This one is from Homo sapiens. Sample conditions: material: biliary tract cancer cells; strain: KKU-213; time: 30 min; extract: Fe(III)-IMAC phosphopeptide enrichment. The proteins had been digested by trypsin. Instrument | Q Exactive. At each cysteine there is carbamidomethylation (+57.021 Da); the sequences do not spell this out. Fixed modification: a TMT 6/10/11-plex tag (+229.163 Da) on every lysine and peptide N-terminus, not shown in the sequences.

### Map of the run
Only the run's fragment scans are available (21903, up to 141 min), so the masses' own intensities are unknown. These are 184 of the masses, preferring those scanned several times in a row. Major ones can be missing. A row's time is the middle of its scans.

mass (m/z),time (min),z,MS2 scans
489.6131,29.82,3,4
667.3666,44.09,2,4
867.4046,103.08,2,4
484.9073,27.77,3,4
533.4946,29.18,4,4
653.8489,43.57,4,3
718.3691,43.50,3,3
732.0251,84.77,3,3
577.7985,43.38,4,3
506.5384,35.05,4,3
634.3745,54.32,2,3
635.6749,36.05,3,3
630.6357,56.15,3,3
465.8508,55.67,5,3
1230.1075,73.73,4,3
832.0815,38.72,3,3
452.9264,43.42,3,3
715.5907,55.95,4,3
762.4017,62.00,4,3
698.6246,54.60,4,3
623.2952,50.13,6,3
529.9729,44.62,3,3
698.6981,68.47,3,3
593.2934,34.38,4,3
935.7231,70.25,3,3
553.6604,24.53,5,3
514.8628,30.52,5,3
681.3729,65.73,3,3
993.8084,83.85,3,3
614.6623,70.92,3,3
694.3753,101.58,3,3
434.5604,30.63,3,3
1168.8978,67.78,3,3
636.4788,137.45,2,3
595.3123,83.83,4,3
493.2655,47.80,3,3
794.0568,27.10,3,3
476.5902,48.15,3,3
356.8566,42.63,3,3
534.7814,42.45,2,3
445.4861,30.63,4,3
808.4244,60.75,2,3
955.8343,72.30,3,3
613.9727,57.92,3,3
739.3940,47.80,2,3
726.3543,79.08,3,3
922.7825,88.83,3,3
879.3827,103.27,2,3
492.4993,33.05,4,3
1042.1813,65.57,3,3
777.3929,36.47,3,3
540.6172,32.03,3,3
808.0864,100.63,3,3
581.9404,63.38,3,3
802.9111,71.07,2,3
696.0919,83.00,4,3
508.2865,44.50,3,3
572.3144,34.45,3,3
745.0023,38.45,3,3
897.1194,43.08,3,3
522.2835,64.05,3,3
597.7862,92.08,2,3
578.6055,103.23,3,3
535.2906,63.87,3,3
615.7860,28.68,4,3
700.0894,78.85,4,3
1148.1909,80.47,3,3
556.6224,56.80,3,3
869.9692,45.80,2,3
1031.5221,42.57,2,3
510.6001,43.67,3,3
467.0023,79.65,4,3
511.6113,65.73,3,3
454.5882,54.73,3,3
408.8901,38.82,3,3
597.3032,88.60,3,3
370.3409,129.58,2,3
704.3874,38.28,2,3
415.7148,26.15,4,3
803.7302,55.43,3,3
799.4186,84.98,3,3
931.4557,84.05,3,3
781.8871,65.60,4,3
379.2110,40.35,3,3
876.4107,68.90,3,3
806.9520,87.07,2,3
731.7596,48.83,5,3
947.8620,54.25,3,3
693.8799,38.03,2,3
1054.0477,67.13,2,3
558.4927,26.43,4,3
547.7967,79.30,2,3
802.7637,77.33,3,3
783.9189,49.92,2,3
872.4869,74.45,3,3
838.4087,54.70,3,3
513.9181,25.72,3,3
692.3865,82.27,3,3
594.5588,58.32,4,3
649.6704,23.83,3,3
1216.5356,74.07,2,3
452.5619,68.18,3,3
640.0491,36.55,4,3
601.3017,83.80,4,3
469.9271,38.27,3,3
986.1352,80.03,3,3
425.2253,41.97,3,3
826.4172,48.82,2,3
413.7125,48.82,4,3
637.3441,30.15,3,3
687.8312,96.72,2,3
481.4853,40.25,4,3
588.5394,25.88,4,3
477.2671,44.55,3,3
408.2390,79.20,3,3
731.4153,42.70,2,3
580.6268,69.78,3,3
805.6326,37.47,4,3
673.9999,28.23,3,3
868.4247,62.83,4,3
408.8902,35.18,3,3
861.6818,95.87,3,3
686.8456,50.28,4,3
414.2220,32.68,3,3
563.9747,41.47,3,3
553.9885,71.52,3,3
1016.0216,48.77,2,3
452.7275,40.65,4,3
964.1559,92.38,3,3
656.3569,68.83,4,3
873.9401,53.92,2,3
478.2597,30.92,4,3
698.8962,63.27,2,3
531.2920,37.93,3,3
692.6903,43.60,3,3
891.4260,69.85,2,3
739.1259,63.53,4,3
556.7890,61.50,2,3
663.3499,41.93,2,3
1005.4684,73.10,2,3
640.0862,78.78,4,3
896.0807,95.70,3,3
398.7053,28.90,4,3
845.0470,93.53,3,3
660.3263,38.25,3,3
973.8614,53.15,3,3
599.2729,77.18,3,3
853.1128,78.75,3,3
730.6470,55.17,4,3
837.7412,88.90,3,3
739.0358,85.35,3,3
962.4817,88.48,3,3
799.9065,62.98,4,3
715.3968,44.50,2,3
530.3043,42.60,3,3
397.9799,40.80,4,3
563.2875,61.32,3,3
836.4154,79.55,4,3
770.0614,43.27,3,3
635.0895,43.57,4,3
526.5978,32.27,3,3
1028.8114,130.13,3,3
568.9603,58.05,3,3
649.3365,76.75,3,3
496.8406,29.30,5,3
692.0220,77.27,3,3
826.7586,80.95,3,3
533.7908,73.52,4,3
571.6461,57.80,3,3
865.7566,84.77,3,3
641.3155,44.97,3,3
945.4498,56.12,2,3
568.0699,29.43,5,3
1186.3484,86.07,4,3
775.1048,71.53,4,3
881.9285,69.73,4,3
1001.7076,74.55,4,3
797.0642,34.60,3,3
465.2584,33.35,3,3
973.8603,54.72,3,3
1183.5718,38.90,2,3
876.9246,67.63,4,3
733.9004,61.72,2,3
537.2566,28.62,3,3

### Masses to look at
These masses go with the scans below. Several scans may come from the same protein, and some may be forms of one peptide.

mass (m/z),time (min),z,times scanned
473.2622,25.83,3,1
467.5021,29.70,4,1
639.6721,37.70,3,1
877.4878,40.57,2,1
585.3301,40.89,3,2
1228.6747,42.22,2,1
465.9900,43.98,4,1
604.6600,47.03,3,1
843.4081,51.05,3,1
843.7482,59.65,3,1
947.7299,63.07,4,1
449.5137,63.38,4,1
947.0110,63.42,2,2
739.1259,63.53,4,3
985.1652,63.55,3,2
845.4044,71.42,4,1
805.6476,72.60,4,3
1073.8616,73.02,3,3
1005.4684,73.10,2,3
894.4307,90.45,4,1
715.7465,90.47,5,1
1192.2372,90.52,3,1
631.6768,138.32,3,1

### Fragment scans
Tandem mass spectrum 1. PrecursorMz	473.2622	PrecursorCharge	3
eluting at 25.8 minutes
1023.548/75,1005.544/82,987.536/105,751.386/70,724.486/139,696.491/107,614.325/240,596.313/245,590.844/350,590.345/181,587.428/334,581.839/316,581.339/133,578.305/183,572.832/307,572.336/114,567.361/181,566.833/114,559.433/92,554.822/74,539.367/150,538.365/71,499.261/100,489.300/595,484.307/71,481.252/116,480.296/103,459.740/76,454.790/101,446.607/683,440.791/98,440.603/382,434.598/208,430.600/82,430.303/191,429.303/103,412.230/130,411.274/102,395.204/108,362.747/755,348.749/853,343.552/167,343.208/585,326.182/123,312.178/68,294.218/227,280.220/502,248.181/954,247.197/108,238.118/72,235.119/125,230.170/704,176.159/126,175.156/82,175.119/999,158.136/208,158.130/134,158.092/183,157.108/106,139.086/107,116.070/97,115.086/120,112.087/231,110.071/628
Fragment annotation: 175.12: y(1) | 343.21: y(3) | 587.43: b(1) | 294.22: b(1) 2+ | 724.49: b(2) | 362.75: b(2) 2+ | 411.27: b(3) 2+ | 454.79: b(4) 2+ | 157.11: y(1)-H2O | 158.09: y(1)-NH3 | 326.18: y(3)-NH3 | 412.23: y(4)-H3PO4 | 499.26: y(5)-H3PO4 | 596.31: y(6)-H3PO4 | 489.30: b(5)-H3PO4 2+ | 578.31: b(6)-NH3 2+ | 559.43: a(1) | 696.49: a(2) | 440.60: prec-H3PO4 3+ | 110.07: immonium H | 112.09: immonium R-NH3 | 230.17: cleaved tag
Call: KHPSS[Phospho]PAR (0.99)
Protein: Targeting protein for Xklp2 (TPX2, Q9ULW0)

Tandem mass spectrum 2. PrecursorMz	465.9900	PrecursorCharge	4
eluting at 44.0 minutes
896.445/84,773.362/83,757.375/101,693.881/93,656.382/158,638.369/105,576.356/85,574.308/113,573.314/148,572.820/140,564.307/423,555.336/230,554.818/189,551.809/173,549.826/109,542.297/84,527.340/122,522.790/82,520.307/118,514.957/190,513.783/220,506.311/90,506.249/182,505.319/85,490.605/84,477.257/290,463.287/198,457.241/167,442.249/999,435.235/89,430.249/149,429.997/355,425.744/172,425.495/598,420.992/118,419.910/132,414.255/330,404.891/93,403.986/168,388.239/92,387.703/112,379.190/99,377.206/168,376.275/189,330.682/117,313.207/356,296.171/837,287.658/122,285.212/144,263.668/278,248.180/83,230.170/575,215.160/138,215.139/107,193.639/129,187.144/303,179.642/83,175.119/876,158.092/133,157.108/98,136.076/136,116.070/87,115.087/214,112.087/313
Fragment annotation: 175.12: y(1) | 296.17: y(4) 2+ | 377.21: b(1) | 506.25: b(2) | 157.11: y(1)-H2O | 158.09: y(1)-NH3 | 313.21: y(2)-H2O | 477.26: y(3)-NH3 | 574.31: y(4)-NH3 | 287.66: y(4)-NH3 2+ | 330.68: y(5)-H3PO4 2+ | 387.70: y(6)-H3PO4 2+ | 572.82: y(9)-H3PO4 2+ | 693.88: y(11)-H3PO4 2+ | 442.25: b(2)-CH4SO | 555.34: b(3)-CH4SO | 656.38: b(4)-CH4SO | 112.09: immonium R-NH3 | 136.08: immonium Y | 230.17: cleaved tag
Call: M[Oxidation]EITIRNS[Phospho]PYRR (0.98)
Protein: Cyclin-dependent kinase 11A (CDK11A, Q9UQ88) (or a close relative)

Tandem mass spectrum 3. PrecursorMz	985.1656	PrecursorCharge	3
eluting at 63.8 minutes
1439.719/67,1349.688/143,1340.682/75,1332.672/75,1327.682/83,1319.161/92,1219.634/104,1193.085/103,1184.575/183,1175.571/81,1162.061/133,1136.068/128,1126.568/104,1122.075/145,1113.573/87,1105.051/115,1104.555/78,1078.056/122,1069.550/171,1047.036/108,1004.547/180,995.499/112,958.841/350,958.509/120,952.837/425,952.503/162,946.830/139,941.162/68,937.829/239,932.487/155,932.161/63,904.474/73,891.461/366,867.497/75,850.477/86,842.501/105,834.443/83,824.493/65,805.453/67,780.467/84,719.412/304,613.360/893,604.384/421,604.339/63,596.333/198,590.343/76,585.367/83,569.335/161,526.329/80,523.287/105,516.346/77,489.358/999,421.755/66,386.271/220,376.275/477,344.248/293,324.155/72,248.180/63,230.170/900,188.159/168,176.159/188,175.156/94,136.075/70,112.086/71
Fragment annotation: 376.28: y(1) | 489.36: y(2) | 604.38: y(3) | 719.41: y(4) | 834.44: y(5) | 891.46: y(6) | 1004.55: y(7) | 1162.06: y(19) 2+ | 386.27: b(1) | 604.34: b(9) 2+ | 526.33: b(3)-H2O | 613.36: b(4)-H2O | 867.50: b(6)-NH3 | 1126.57: b(20)-H3PO4 2+ | 516.35: a(3) | 952.50: prec-H3PO4 3+ | 324.16: int. PPE | 112.09: immonium R-NH3 | 136.08: immonium Y | 230.17: cleaved tag | 952.84: prec-H3PO4 3+ 13C
Call: RGTSPRPPEGGLGYS[Phospho]QLGDDDLK (0.45) or RGTS[Phospho]PRPPEGGLGYSQLGDDDLK (0.40) or something unlisted (0.15)
Protein: Cyclin-dependent kinase 11A (CDK11A, Q9UQ88) (or a close relative)

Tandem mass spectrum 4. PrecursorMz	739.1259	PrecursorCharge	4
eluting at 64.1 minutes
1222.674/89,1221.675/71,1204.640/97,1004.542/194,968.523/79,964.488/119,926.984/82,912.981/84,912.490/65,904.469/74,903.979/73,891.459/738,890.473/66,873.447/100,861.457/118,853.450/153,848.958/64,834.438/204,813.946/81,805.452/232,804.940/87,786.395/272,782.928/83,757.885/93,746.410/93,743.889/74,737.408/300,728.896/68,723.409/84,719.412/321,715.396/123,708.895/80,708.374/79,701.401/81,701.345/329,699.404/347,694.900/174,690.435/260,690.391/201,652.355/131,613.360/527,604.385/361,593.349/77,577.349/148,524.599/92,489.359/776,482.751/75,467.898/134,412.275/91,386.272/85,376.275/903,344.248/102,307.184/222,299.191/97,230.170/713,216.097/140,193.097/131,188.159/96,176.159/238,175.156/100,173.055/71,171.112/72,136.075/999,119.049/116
Fragment annotation: 376.28: y(1) | 489.36: y(2) | 604.39: y(3) | 719.41: y(4) | 834.44: y(5) | 891.46: y(6) | 1004.54: y(7) | 386.27: b(1) | 964.49: b(6) | 482.75: b(6) 2+ | 701.35: b(11) 2+ | 467.90: b(11) 3+ | 757.89: b(12) 2+ | 786.40: b(13) 2+ | 524.60: b(13) 3+ | 701.40: y(4)-H2O | 873.45: y(6)-H2O | 613.36: b(4)-H3PO4 | 307.18: b(4)-H3PO4 2+ | 652.36: b(11)-H3PO4 2+ | 708.90: b(12)-H3PO4 2+ | 737.41: b(13)-H3PO4 2+ | 171.11: int. GL | 173.06: int. GD | 216.10: int. SQ | 136.08: immonium Y | 230.17: cleaved tag
Call: RGTS[Phospho]PRPPEGGLGYSQLGDDDLK (0.95)
Protein: Cyclin-dependent kinase 11A (CDK11A, Q9UQ88) (or a close relative)

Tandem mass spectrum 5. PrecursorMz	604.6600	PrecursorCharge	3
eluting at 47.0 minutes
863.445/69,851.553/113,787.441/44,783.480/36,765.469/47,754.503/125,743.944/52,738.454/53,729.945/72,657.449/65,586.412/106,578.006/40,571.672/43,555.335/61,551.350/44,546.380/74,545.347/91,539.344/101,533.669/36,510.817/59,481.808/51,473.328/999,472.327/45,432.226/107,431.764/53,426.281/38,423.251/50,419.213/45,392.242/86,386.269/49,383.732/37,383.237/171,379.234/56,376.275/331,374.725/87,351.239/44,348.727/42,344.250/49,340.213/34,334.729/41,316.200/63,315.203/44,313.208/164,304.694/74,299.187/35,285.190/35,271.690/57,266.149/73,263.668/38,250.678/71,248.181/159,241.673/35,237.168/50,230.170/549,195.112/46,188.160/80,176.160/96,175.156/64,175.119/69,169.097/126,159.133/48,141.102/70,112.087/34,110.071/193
Fragment annotation: 376.28: y(1) | 473.33: y(2) | 237.17: y(2) 2+ | 586.41: y(3) | 657.45: y(4) | 754.50: y(5) | 851.55: y(6) | 426.28: y(6) 2+ | 386.27: b(1) | 271.69: b(2) 2+ | 313.21: b(3)-H3PO4 2+ | 348.73: b(4)-H3PO4 2+ | 863.45: b(5)-H3PO4 | 432.23: b(5)-H3PO4 2+ | 266.15: int. PPA | 379.23: int. PPAL | 112.09: immonium R-NH3 | 230.17: cleaved tag
Call: RRT[Phospho]AS[Phospho]PPALPK (0.99)
Protein: PR domain zinc finger protein 2 (PRDM2, Q13029)

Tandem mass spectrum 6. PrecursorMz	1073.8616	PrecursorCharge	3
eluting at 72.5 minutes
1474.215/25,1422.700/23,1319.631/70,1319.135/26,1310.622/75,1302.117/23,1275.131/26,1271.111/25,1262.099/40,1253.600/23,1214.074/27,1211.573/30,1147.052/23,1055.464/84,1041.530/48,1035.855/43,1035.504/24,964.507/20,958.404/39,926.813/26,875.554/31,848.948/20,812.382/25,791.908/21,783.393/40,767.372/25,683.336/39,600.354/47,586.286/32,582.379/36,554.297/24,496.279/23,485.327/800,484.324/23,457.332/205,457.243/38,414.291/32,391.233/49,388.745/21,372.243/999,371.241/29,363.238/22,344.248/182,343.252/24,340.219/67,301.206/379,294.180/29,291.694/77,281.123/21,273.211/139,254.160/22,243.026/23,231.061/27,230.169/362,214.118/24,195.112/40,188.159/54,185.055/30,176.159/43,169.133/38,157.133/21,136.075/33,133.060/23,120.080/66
Fragment annotation: 133.06: y(1) | 301.21: b(1) | 372.24: b(2) | 485.33: b(3) | 582.38: b(4) | 875.55: b(7) | 791.91: y(15)-H3PO4 2+ | 1319.14: y(24)-H3PO4 2+ | 273.21: a(1) | 344.25: a(2) | 457.33: a(3) | 195.11: int. PP | 254.16: int. RP | 294.18: int. PPV | 391.23: int. PPPV | 457.24: int. PPVY | 554.30: int. PPPVY | 586.29: int. PPVYE | 683.34: int. PPPVYE | 120.08: immonium F | 136.08: immonium Y | 230.17: cleaved tag | 1319.63: y(24)-H3PO4 2+ 13C
Call: AAIPPPVYEEQDRPRS[Phospho]PTGPSNSFLAN (0.35) or AAIPPPVYEEQDRPRSPTGPSNS[Phospho]FLAN (0.25) or AAIPPPVYEEQDRPRSPTGPS[Phospho]NSFLAN (0.20) or AAIPPPVYEEQDRPRSPT[Phospho]GPSNSFLAN (0.10)
Protein: Splicing factor 45 (RBM17, Q96I25)

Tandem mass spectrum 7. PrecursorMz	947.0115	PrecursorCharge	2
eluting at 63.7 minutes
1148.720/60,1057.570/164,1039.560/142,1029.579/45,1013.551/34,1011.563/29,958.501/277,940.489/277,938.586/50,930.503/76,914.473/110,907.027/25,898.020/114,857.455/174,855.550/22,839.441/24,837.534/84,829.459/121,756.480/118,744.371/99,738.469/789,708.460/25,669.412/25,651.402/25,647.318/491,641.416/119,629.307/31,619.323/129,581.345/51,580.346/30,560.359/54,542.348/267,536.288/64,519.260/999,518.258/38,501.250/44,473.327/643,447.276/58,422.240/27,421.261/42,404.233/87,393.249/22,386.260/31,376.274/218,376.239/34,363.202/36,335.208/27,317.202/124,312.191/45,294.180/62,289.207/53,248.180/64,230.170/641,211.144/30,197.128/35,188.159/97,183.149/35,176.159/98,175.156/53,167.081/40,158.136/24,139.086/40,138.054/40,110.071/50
Fragment annotation: 376.27: y(1) | 473.33: y(2) | 317.20: b(1) | 404.23: b(2) | 519.26: b(3) | 647.32: b(4) | 744.37: b(5) | 857.46: b(6) | 958.50: b(7) | 1057.57: b(8) | 542.35: y(3)-H3PO4 | 641.42: y(4)-H3PO4 | 738.47: y(5)-H3PO4 | 837.53: y(6)-H3PO4 | 938.59: y(7)-H3PO4 | 1148.72: y(9)-H3PO4 | 501.25: b(3)-H2O | 629.31: b(4)-H2O | 839.44: b(6)-H2O | 940.49: b(7)-H2O | 1039.56: b(8)-H2O | 289.21: a(1) | 376.24: a(2) | 619.32: a(4) | 829.46: a(6) | 930.50: a(7) | 1029.58: a(8) | 898.02: prec-H3PO4 2+ | 183.15: int. PL-CO | 197.13: int. VP | 211.14: int. PL | 294.18: int. PLT-H2O | 312.19: int. PLT | 230.17: cleaved tag
Call: SSDQPLTVPVS[Phospho]PK (0.99)
Protein: Targeting protein for Xklp2 (TPX2, Q9ULW0)

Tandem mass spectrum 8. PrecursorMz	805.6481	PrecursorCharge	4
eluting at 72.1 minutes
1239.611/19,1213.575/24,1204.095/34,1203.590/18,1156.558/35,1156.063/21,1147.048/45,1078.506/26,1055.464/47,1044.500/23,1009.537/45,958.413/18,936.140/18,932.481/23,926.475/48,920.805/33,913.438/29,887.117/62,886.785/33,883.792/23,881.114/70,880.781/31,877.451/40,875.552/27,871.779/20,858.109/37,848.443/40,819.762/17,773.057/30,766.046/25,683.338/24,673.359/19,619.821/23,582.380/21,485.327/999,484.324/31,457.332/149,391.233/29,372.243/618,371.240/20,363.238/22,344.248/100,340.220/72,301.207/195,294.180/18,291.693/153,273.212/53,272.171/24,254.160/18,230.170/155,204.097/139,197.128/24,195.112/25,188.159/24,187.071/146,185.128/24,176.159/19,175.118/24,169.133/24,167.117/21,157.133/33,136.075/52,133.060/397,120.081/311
Fragment annotation: 133.06: y(1) | 204.10: y(2) | 301.21: b(1) | 372.24: b(2) | 485.33: b(3) | 582.38: b(4) | 875.55: b(7) | 848.44: b(13) 2+ | 187.07: y(2)-NH3 | 1009.54: b(16)-H3PO4 2+ | 273.21: a(1) | 344.25: a(2) | 457.33: a(3) | 157.13: int. AI-CO | 167.12: int. PP-CO | 169.13: int. PV-CO | 185.13: int. AI | 195.11: int. PP | 197.13: int. PV | 254.16: int. RP | 294.18: int. PPV | 391.23: int. PPPV | 683.34: int. PPPVYE | 120.08: immonium F | 136.08: immonium Y | 230.17: cleaved tag
Call: AAIPPPVYEEQDRPRS[Phospho]PTGPSNSFLAN (0.75) or AAIPPPVYEEQDRPRSPTGPSNS[Phospho]FLAN (0.05) or AAIPPPVYEEQDRPRSPTGPS[Phospho]NSFLAN (0.05) or something unlisted (0.15)
Protein: Splicing factor 45 (RBM17, Q96I25)

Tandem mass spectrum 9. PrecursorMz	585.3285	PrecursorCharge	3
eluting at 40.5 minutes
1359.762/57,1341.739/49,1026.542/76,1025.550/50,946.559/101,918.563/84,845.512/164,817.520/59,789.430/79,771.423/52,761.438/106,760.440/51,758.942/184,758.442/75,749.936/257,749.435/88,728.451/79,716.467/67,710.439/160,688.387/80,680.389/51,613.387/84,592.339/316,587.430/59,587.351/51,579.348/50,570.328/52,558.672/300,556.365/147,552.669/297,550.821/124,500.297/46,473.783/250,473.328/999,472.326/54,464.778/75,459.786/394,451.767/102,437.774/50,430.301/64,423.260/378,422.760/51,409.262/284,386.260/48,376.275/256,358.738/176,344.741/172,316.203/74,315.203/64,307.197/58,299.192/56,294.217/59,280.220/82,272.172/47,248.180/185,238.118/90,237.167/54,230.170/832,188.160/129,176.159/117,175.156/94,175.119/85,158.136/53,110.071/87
Fragment annotation: 376.28: y(1) | 473.33: y(2) | 237.17: y(2) 2+ | 587.43: b(1) | 294.22: b(1) 2+ | 716.47: b(2) | 358.74: b(2) 2+ | 845.51: b(3) | 423.26: b(3) 2+ | 946.56: b(4) | 473.78: b(4) 2+ | 550.82: b(6) 2+ | 556.37: y(3)-H3PO4 | 613.39: y(4)-H3PO4 | 307.20: y(4)-H3PO4 2+ | 710.44: y(5)-H3PO4 | 464.78: b(4)-H2O 2+ | 592.34: b(7)-H3PO4 2+ | 817.52: a(3) | 918.56: a(4) | 552.67: prec-H3PO4 3+ | 230.17: cleaved tag
Call: KEETPGT[Phospho]PK (0.99)
Protein: Translocation protein SEC62 (SEC62, Q99442)

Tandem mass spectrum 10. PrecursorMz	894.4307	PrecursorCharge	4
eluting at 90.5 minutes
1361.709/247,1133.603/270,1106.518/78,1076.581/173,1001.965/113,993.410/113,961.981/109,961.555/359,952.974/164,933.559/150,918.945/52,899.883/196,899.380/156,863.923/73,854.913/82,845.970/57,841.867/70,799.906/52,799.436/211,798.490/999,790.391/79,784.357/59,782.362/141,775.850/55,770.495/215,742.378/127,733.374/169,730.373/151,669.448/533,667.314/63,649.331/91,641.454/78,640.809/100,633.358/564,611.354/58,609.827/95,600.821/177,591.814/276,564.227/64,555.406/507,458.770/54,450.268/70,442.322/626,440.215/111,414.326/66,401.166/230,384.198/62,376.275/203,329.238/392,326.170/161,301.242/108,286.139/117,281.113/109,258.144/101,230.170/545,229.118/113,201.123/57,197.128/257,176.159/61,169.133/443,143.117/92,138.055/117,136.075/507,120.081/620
Fragment annotation: 376.28: y(1) | 633.36: y(3) | 329.24: b(1) | 442.32: b(2) | 555.41: b(3) | 669.45: b(4) | 798.49: b(5) | 961.56: b(6) | 1076.58: b(7) | 1133.60: b(8) | 1361.71: b(10) | 799.44: y(5)-H2O | 640.81: y(9)-H3PO4 2+ | 782.36: y(12)-H3PO4 2+ | 1001.97: y(16)-H3PO4 2+ | 301.24: a(1) | 414.33: a(2) | 641.45: a(4) | 770.50: a(5) | 933.56: a(6) | 169.13: int. PV-CO | 197.13: int. PV | 201.12: int. ID-CO | 229.12: int. ID | 286.14: int. N[Deamidated]GI | 326.17: int. DLP | 401.17: int. N[Deamidated]GID | 440.22: int. PVEN | 136.08: immonium Y | 230.17: cleaved tag
Call: VLLNEYN[Deamidated]GIDLPVENPADGT[Phospho]RS[Phospho]PSPCK (0.90)
Protein: PR domain zinc finger protein 2 (PRDM2, Q13029)

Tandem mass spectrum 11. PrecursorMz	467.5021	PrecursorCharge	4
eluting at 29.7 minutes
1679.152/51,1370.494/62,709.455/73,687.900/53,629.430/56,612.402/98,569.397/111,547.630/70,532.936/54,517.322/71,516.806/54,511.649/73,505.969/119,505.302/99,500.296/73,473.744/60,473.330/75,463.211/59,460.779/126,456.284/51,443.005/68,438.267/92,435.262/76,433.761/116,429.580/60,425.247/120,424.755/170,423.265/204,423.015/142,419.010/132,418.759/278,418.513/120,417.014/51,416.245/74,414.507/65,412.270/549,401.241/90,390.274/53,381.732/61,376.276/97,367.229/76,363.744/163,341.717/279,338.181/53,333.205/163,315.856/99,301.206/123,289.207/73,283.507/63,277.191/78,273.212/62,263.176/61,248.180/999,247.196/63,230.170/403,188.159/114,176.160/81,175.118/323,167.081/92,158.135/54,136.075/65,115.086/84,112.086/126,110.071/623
Fragment annotation: -
Call: unidentified

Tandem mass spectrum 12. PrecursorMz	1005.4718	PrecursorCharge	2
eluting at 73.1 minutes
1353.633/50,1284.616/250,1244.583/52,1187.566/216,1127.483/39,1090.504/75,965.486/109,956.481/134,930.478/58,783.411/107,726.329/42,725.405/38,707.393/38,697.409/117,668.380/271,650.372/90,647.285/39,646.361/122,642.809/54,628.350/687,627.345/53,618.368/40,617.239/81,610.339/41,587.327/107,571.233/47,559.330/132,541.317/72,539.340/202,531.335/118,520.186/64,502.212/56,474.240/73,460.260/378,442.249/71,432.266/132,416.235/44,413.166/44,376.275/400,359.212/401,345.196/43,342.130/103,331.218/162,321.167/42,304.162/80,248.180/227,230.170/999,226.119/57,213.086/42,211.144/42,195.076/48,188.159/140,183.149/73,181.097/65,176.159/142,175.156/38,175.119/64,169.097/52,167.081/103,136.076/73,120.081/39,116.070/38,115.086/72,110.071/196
Fragment annotation: 376.28: y(1) | 539.34: y(2) | 668.38: y(3) | 783.41: y(4) | 930.48: y(5) | 1090.50: y(6) | 1187.57: y(7) | 1284.62: y(8) | 642.81: y(8) 2+ | 359.21: b(1) | 460.26: b(2) | 559.33: b(3) | 726.33: b(4) | 650.37: y(3)-H2O | 1353.63: y(9)-H3PO4 | 442.25: b(2)-H2O | 541.32: b(3)-H2O | 628.35: b(4)-H3PO4 | 725.41: b(5)-H3PO4 | 1244.58: b(9)-H3PO4 | 331.22: a(1) | 432.27: a(2) | 531.34: a(3) | 956.48: prec-H3PO4 2+ | 502.21: int. PPCF | 520.19: int. PCFD | 617.24: int. PPCFD | 120.08: immonium F | 136.08: immonium Y | 230.17: cleaved tag
Call: ETVS[Phospho]PPCFDEYK (0.99)
Protein: PR domain zinc finger protein 2 (PRDM2, Q13029)

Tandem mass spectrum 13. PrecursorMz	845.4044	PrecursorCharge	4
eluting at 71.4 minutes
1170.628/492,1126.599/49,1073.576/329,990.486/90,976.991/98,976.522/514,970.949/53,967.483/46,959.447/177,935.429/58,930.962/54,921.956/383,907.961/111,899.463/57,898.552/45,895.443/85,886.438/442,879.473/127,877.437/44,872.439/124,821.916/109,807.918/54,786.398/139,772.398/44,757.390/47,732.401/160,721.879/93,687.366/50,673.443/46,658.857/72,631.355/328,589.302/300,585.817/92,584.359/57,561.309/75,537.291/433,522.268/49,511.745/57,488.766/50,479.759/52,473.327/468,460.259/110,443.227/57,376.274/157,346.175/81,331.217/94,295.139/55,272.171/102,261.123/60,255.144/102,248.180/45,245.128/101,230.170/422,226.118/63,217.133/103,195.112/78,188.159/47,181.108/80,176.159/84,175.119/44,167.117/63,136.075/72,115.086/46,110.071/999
Fragment annotation: 175.12: y(1) | 272.17: y(2) | 631.36: y(5) | 732.40: y(6) | 879.47: y(7) | 976.52: y(8) | 488.77: y(8) 2+ | 1073.58: y(9) | 537.29: y(9) 2+ | 1170.63: y(10) | 585.82: y(10) 2+ | 331.22: b(1) | 460.26: b(2) | 589.30: b(3) | 757.39: b(5) | 959.45: b(7) | 658.86: b(8) 2+ | 687.37: b(9) 2+ | 935.43: b(13) 2+ | 970.95: b(14) 2+ | 255.14: y(2)-NH3 | 479.76: y(8)-H2O 2+ | 721.88: b(10)-H3PO4 2+ | 786.40: b(11)-H3PO4 2+ | 821.92: b(12)-H3PO4 2+ | 886.44: b(13)-H3PO4 2+ | 921.96: b(14)-H3PO4 2+ | 990.49: b(15)-H3PO4 2+ | 561.31: a(3) | 167.12: int. PP-CO | 195.11: int. PP | 217.13: int. PF-CO | 245.13: int. PF | 261.12: int. PY | 346.18: int. PFT | 443.23: int. PPFT | 110.07: immonium H | 136.08: immonium Y | 230.17: cleaved tag
Call: TEEPASDKGS[Phospho]EAEAHMPPPFTPYVPR (0.99)
Protein: Mechanosensitive cation channel TMEM63A (TMEM63A, O94886)

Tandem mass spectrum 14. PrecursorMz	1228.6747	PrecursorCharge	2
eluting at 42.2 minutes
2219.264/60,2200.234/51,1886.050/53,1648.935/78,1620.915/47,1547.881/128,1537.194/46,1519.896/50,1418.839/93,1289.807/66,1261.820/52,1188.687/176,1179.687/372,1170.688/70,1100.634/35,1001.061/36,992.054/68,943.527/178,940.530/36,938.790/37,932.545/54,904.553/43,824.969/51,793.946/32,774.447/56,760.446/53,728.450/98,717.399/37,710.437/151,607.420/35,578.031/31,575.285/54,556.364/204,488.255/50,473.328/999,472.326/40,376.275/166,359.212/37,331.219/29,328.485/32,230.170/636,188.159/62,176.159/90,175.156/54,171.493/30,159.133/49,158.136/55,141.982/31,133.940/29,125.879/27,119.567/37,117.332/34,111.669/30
Compared with scan 9, the neutral mass is about 702.37 Da heavier. The peaks in common include that scan's y(1) and y(2). Moved by the same mass, divided by the ion's charge: that scan's b(1) to 1289.81 (b(5) here), b(2) to 1418.84 (b(6) here), b(3) to 1547.88 (b(7) here), b(3) 2+ to 774.45 (b(7) 2+ here), b(4) to 1648.94 (b(8) here).
Fragment annotation: 376.28: y(1) | 473.33: y(2) | 359.21: b(1) | 488.26: b(2) | 575.29: b(3) | 932.55: b(4) | 1289.81: b(5) | 1418.84: b(6) | 1547.88: b(7) | 774.45: b(7) 2+ | 1648.94: b(8) | 824.97: b(8) 2+ | 556.36: y(3)-H3PO4 | 710.44: y(5)-H3PO4 | 940.53: y(7)-H3PO4 | 1886.05: b(11)-H3PO4 | 943.53: b(11)-H3PO4 2+ | 992.05: b(12)-H3PO4 2+ | 331.22: a(1) | 904.55: a(4) | 1519.90: a(7) | 1179.69: prec-H3PO4 2+ | 717.40: int. KEET | 230.17: cleaved tag
Call: EESKKEETPGT[Phospho]PK (0.99)
Protein: Translocation protein SEC62 (SEC62, Q99442)

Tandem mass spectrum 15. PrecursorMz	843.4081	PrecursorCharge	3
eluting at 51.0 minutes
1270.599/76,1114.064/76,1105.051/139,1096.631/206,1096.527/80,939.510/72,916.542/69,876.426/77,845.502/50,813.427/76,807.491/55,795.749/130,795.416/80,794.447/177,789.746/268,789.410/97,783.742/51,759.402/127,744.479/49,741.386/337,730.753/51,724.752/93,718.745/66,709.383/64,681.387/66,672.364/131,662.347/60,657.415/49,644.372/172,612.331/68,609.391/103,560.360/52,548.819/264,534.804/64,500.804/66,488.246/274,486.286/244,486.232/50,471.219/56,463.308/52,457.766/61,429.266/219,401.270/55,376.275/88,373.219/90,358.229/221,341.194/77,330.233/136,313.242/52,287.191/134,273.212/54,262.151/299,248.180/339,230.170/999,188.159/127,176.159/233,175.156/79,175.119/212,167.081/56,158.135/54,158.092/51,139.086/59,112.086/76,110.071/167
Fragment annotation: 175.12: y(1) | 262.15: y(2) | 488.25: y(4) | 845.50: y(5) | 916.54: y(6) | 287.19: b(1) | 358.23: b(2) | 429.27: b(3) | 486.29: b(4) | 672.36: b(5) | 759.40: b(6) | 158.09: y(1)-NH3 | 471.22: y(4)-NH3 | 1096.63: y(8)-CH4SO | 741.39: b(6)-H2O | 1270.60: b(12)-H3PO4 | 330.23: a(2) | 401.27: a(3) | 644.37: a(5) | 112.09: immonium R-NH3 | 230.17: cleaved tag
Call: GAAGWSPSS[Phospho]SGNPM[Oxidation]AKPESR (0.35) or GAAGWSPSSS[Phospho]GNPM[Oxidation]AKPESR (0.30) or GAAGWSPS[Phospho]SSGNPM[Oxidation]AKPESR (0.30) or GAAGWS[Phospho]PSSSGNPM[Oxidation]AKPESR (0.10)
Protein: Peroxynitrite isomerase THAP4 (THAP4, Q8WY91)

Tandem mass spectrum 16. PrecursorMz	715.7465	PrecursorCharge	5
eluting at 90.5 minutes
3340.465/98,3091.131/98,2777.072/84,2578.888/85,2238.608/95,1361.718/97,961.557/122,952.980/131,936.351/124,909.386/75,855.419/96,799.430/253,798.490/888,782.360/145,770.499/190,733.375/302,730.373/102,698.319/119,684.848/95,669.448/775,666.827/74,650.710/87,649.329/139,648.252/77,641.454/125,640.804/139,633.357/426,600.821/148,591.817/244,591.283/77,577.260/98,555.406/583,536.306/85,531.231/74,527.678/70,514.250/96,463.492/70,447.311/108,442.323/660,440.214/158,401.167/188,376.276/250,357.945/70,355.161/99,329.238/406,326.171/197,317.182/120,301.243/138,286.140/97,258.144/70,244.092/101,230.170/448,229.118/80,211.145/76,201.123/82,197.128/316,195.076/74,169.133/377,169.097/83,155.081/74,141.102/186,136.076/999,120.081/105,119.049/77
Same neutral mass as scan 10, at another charge and at about the same time. A modification may sit on another residue here, which would move the fragments between the two sites. Recurring here: scan 10's b(2), b(3), b(4), b(5), b(6), b(10), y(1) and y(3).
Fragment annotation: 376.28: y(1) | 536.31: y(2) | 633.36: y(3) | 317.18: y(3) 2+ | 329.24: b(1) | 442.32: b(2) | 555.41: b(3) | 669.45: b(4) | 798.49: b(5) | 961.56: b(6) | 1361.72: b(10) | 799.43: y(5)-H3PO4 | 640.80: y(9)-H3PO4 2+ | 698.32: y(10)-H3PO4 2+ | 301.24: a(1) | 641.45: a(4) | 770.50: a(5) | 141.10: int. PA-CO | 169.10: int. PA | 169.13: int. PV-CO | 197.13: int. PV | 201.12: int. ID-CO | 211.15: int. LP | 229.12: int. ID | 244.09: int. NE | 286.14: int. N[Deamidated]GI | 326.17: int. DLP | 401.17: int. N[Deamidated]GID | 440.21: int. PVEN | 136.08: immonium Y | 230.17: cleaved tag
Call: VLLNEYN[Deamidated]GIDLPVENPADGT[Phospho]RSPS[Phospho]PCK (0.65) or VLLNEYNGIDLPVENPADGTRS[Phospho]PS[Phospho]PCK at M+1 (0.15) or something unlisted (0.20)
Protein: PR domain zinc finger protein 2 (PRDM2, Q13029)

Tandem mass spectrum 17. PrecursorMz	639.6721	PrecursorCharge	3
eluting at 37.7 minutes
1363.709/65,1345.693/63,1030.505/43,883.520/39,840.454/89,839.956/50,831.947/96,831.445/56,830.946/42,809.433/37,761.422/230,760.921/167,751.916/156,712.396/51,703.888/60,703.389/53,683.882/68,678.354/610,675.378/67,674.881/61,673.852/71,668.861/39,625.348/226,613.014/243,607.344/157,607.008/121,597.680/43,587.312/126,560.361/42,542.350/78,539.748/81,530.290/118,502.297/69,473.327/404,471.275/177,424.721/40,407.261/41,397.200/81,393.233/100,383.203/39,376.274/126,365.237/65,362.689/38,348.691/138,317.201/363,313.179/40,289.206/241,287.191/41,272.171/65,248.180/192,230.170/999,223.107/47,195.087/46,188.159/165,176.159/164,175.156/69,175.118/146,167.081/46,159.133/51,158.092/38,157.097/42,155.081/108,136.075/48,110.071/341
Fragment annotation: 376.27: y(1) | 473.33: y(2) | 560.36: y(3) | 407.26: y(5) 2+ | 317.20: b(1) | 471.28: b(3) | 625.35: b(5) | 809.43: b(7) | 542.35: y(3)-H2O | 272.17: y(3)-NH3 2+ | 674.88: y(11)-H3PO4 2+ | 703.39: y(12)-H3PO4 2+ | 751.92: y(13)-H3PO4 2+ | 607.34: b(5)-H2O | 673.85: b(12)-H3PO4 2+ | 289.21: a(1) | 607.01: prec-H3PO4 3+ | 230.17: cleaved tag | 675.38: y(11)-H3PO4 2+ 13C | 703.89: y(12)-H3PO4 2+ 13C
Call: SPGPGPSQS[Phospho]PRSPK (0.85) or SPGPGPS[Phospho]QSPRSPK (0.10)
Protein: Calmodulin-regulated spectrin-associated protein 3 (CAMSAP3, Q9P1Y5)

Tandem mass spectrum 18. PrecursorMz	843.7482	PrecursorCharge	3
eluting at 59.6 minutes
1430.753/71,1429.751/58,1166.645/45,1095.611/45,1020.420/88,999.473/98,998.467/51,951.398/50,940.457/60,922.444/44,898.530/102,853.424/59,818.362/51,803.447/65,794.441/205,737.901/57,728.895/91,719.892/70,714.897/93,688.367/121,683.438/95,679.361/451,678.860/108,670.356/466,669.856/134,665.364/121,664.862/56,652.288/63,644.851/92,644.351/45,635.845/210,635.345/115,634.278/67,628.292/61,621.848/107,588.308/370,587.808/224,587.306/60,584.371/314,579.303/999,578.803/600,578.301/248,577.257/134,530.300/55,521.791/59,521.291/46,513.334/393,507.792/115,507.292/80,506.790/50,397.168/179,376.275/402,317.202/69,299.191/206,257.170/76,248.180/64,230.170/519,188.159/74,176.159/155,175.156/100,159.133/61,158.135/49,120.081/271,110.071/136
Fragment annotation: 376.28: y(1) | 513.33: y(2) | 257.17: y(2) 2+ | 584.37: y(3) | 683.44: y(4) | 898.53: y(7) | 397.17: b(1) | 652.29: b(4) | 1095.61: y(9)-CH4SO | 1166.65: y(10)-CH4SO | 577.26: b(3)-H2O | 634.28: b(4)-H2O | 818.36: b(6)-H2O | 1020.42: b(8)-NH3 | 110.07: immonium H | 120.08: immonium F | 230.17: cleaved tag
Call: S[Phospho]PTGPSNSFLANM[Oxidation]GGTVAHK at M+2 (0.80) or something unlisted (0.20)
Protein: Splicing factor 45 (RBM17, Q96I25), if the peptide is right

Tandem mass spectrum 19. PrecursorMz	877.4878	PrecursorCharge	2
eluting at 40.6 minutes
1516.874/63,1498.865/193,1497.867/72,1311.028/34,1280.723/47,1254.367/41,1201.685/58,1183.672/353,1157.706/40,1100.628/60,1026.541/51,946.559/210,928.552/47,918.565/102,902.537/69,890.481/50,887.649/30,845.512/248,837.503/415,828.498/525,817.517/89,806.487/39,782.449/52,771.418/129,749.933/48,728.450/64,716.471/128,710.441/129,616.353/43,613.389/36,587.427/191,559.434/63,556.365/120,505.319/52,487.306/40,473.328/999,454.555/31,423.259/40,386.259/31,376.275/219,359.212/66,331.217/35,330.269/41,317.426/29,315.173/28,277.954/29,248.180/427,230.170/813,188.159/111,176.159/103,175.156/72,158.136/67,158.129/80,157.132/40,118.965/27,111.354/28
Same neutral mass as scan 9, at another charge and at about the same time. Recurring here: that scan's b(1), b(2), b(3), b(4), y(1) and y(2).
Fragment annotation: 376.28: y(1) | 473.33: y(2) | 587.43: b(1) | 716.47: b(2) | 845.51: b(3) | 946.56: b(4) | 1100.63: b(6) | 556.37: y(3)-H3PO4 | 613.39: y(4)-H3PO4 | 710.44: y(5)-H3PO4 | 928.55: b(4)-H2O | 1183.67: b(7)-H3PO4 | 1280.72: b(8)-H3PO4 | 559.43: a(1) | 817.52: a(3) | 918.57: a(4) | 828.50: prec-H3PO4 2+ | 230.17: cleaved tag
Call: KEETPGT[Phospho]PK (0.99)
Protein: Translocation protein SEC62 (SEC62, Q99442)

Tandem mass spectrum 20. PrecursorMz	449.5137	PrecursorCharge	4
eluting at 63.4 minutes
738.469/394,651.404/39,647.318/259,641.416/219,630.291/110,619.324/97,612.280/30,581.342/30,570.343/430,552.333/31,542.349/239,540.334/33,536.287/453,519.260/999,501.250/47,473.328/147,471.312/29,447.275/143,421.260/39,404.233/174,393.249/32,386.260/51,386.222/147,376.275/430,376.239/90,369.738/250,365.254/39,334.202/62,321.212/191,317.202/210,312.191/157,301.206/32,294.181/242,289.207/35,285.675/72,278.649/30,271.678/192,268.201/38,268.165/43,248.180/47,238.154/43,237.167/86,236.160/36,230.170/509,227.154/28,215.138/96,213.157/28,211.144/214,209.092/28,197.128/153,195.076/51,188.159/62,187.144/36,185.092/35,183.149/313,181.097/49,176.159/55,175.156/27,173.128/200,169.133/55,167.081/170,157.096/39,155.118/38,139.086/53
Relative to scan 7, this peptide measures about 97.98 Da lighter. Shared peaks include scan 7's b(1), b(2), b(3), b(4), y(1) and y(2).
Fragment annotation: 376.28: y(1) | 473.33: y(2) | 237.17: y(2) 2+ | 542.35: y(3) | 271.68: y(3) 2+ | 641.42: y(4) | 321.21: y(4) 2+ | 738.47: y(5) | 369.74: y(5) 2+ | 317.20: b(1) | 404.23: b(2) | 519.26: b(3) | 647.32: b(4) | 386.22: b(2)-H2O | 501.25: b(3)-H2O | 630.29: b(4)-NH3 | 289.21: a(1) | 376.24: a(2) | 619.32: a(4) | 139.09: int. S[Dehydrated]P-CO | 167.08: int. S[Dehydrated]P | 169.13: int. VP-CO | 183.15: int. PL-CO | 187.14: int. LT-CO | 197.13: int. VP | 211.14: int. PL | 215.14: int. LT | 294.18: int. PLT-H2O | 312.19: int. PLT | 230.17: cleaved tag
Call: SSDQPLTVPVS[Dehydrated]PK (0.90)
Protein: Targeting protein for Xklp2 (TPX2, Q9ULW0)

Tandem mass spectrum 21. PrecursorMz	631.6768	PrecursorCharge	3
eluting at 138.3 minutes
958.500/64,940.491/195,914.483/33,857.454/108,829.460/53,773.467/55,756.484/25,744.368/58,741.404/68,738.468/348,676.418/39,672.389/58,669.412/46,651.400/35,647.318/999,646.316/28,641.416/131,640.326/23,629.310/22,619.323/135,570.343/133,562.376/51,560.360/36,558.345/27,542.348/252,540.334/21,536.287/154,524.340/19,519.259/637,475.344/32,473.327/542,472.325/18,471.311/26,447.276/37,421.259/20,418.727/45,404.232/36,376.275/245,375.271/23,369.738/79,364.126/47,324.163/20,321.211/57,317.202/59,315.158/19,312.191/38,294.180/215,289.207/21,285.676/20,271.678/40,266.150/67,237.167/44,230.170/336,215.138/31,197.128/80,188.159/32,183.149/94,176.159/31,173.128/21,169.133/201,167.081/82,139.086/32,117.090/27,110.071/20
Same neutral mass as scan 7, at another charge, but 75 min later. Recurring here: that scan's b(2), b(3), b(4), b(5), b(6), b(7), y(1) and y(2).
Fragment annotation: 376.28: y(1) | 473.33: y(2) | 237.17: y(2) 2+ | 640.33: y(3) | 418.73: y(5) 2+ | 317.20: b(1) | 404.23: b(2) | 519.26: b(3) | 647.32: b(4) | 744.37: b(5) | 857.45: b(6) | 958.50: b(7) | 542.35: y(3)-H3PO4 | 271.68: y(3)-H3PO4 2+ | 641.42: y(4)-H3PO4 | 321.21: y(4)-H3PO4 2+ | 738.47: y(5)-H3PO4 | 369.74: y(5)-H3PO4 2+ | 629.31: b(4)-H2O | 940.49: b(7)-H2O | 289.21: a(1) | 619.32: a(4) | 829.46: a(6) | 169.13: int. VP-CO | 197.13: int. VP | 215.14: int. LT | 294.18: int. PLT-H2O | 312.19: int. PLT | 364.13: int. PVS[Phospho] | 230.17: cleaved tag
Call: SSDQPLTVPVS[Phospho]PK (0.99)
Protein: Targeting protein for Xklp2 (TPX2, Q9ULW0)

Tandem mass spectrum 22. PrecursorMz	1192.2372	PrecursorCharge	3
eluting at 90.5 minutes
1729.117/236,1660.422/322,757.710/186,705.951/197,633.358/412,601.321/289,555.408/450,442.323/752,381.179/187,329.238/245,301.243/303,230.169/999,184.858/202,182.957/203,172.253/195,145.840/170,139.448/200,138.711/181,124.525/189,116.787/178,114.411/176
Fragment annotation: 633.36: y(3) | 329.24: b(1) | 442.32: b(2) | 555.41: b(3) | 301.24: a(1) | 230.17: cleaved tag
Call: VLLNEYNGIDLPVENPADGTRS[Phospho]PS[Phospho]PCK at M+1 (0.20) or VLLNEY[Phospho]NGIDLPVENPADGTRSPS[Phospho]PCK at M+1 (0.10) or VLLNEY[Phospho]NGIDLPVENPADGTRS[Phospho]PSPCK at M+1 (0.10) or VLLNEY[Phospho]N[Deamidated]GIDLPVENPADGT[Phospho]RSPSPCK (0.05) or something unlisted (0.55)
Protein: PR domain zinc finger protein 2 (PRDM2, Q13029), if the peptide is right

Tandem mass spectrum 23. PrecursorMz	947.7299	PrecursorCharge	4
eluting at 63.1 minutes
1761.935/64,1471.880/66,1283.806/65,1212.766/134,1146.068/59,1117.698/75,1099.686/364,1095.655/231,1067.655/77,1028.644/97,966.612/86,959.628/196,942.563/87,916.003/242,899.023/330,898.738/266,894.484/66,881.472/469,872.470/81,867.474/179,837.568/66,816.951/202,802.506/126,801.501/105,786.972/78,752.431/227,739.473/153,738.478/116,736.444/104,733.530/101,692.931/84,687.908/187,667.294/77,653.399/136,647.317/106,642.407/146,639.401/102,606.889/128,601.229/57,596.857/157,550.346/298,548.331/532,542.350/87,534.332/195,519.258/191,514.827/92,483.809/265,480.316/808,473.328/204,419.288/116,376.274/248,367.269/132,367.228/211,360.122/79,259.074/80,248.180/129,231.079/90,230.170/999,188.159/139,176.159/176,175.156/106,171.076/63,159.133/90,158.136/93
Fragment annotation: -
Call: unidentified

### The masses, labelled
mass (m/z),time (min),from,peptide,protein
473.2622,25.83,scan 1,KHPSS[Phospho]PAR,TPX2
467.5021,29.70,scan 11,unknown,-
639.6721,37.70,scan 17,SPGPGPSQS[Phospho]PRSPK (site uncertain),CAMSAP3
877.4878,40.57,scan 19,KEETPGT[Phospho]PK,SEC62
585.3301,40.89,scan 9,KEETPGT[Phospho]PK,SEC62
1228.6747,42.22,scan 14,EESKKEETPGT[Phospho]PK,SEC62
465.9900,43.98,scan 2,M[Oxidation]EITIRNS[Phospho]PYRR,CDK11A (or a close relative)
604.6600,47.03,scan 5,RRT[Phospho]AS[Phospho]PPALPK,PRDM2
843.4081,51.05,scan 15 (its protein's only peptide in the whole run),GAAGWSPSS[Phospho]SGNPM[Oxidation]AKPESR (site uncertain),THAP4 (rests on one peptide)
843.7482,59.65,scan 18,S[Phospho]PTGPSNSFLANM[Oxidation]GGTVAHK at M+2 (uncertain),"RBM17, if the peptide is right"
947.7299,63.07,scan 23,unknown,-
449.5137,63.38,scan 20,SSDQPLTVPVS[Dehydrated]PK,TPX2
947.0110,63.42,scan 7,SSDQPLTVPVS[Phospho]PK,TPX2
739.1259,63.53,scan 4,RGTS[Phospho]PRPPEGGLGYSQLGDDDLK,CDK11A (or a close relative)
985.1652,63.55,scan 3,RGTSPRPPEGGLGYS[Phospho]QLGDDDLK (site uncertain),CDK11A (or a close relative)
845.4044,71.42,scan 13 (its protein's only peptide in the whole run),TEEPASDKGS[Phospho]EAEAHMPPPFTPYVPR,TMEM63A (rests on one peptide)
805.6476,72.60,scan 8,AAIPPPVYEEQDRPRS[Phospho]PTGPSNSFLAN (site uncertain),RBM17
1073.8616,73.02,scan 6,AAIPPPVYEEQDRPRS[Phospho]PTGPSNSFLAN (site uncertain),RBM17
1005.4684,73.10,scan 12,ETVS[Phospho]PPCFDEYK,PRDM2
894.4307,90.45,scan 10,VLLNEYN[Deamidated]GIDLPVENPADGT[Phospho]RS[Phospho]PSPCK,PRDM2
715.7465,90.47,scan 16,VLLNEYN[Deamidated]GIDLPVENPADGT[Phospho]RSPS[Phospho]PCK (modification uncertain),PRDM2
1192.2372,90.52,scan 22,VLLNEYNGIDLPVENPADGTRS[Phospho]PS[Phospho]PCK at M+1 (only a guess),"PRDM2, if the peptide is right"
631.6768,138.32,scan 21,SSDQPLTVPVS[Phospho]PK,TPX2

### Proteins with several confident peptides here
- Scans 1, 7, 20 and 21: 2 peptides of Targeting protein for Xklp2 (TPX2, Q9ULW0). These scans cover residues 289-296 and 728-740 of its 747 residues.
- Scans 2, 3 and 4: 2 peptides of Cyclin-dependent kinase 11A (CDK11A, Q9UQ88). These scans cover residues 58-69 and 737-759 of its 783 residues. Each could also come from a close relative.
- Scans 5, 10, 12 and 16: 3 peptides of PR domain zinc finger protein 2 (PRDM2, Q13029). These scans cover residues 639-649, 793-804 and 891-917 of its 1718 residues. Scan 22 may belong here too.
- Scans 9, 14 and 19: 2 peptides of Translocation protein SEC62 (SEC62, Q99442). These scans cover residues 148-160 of its 399 residues.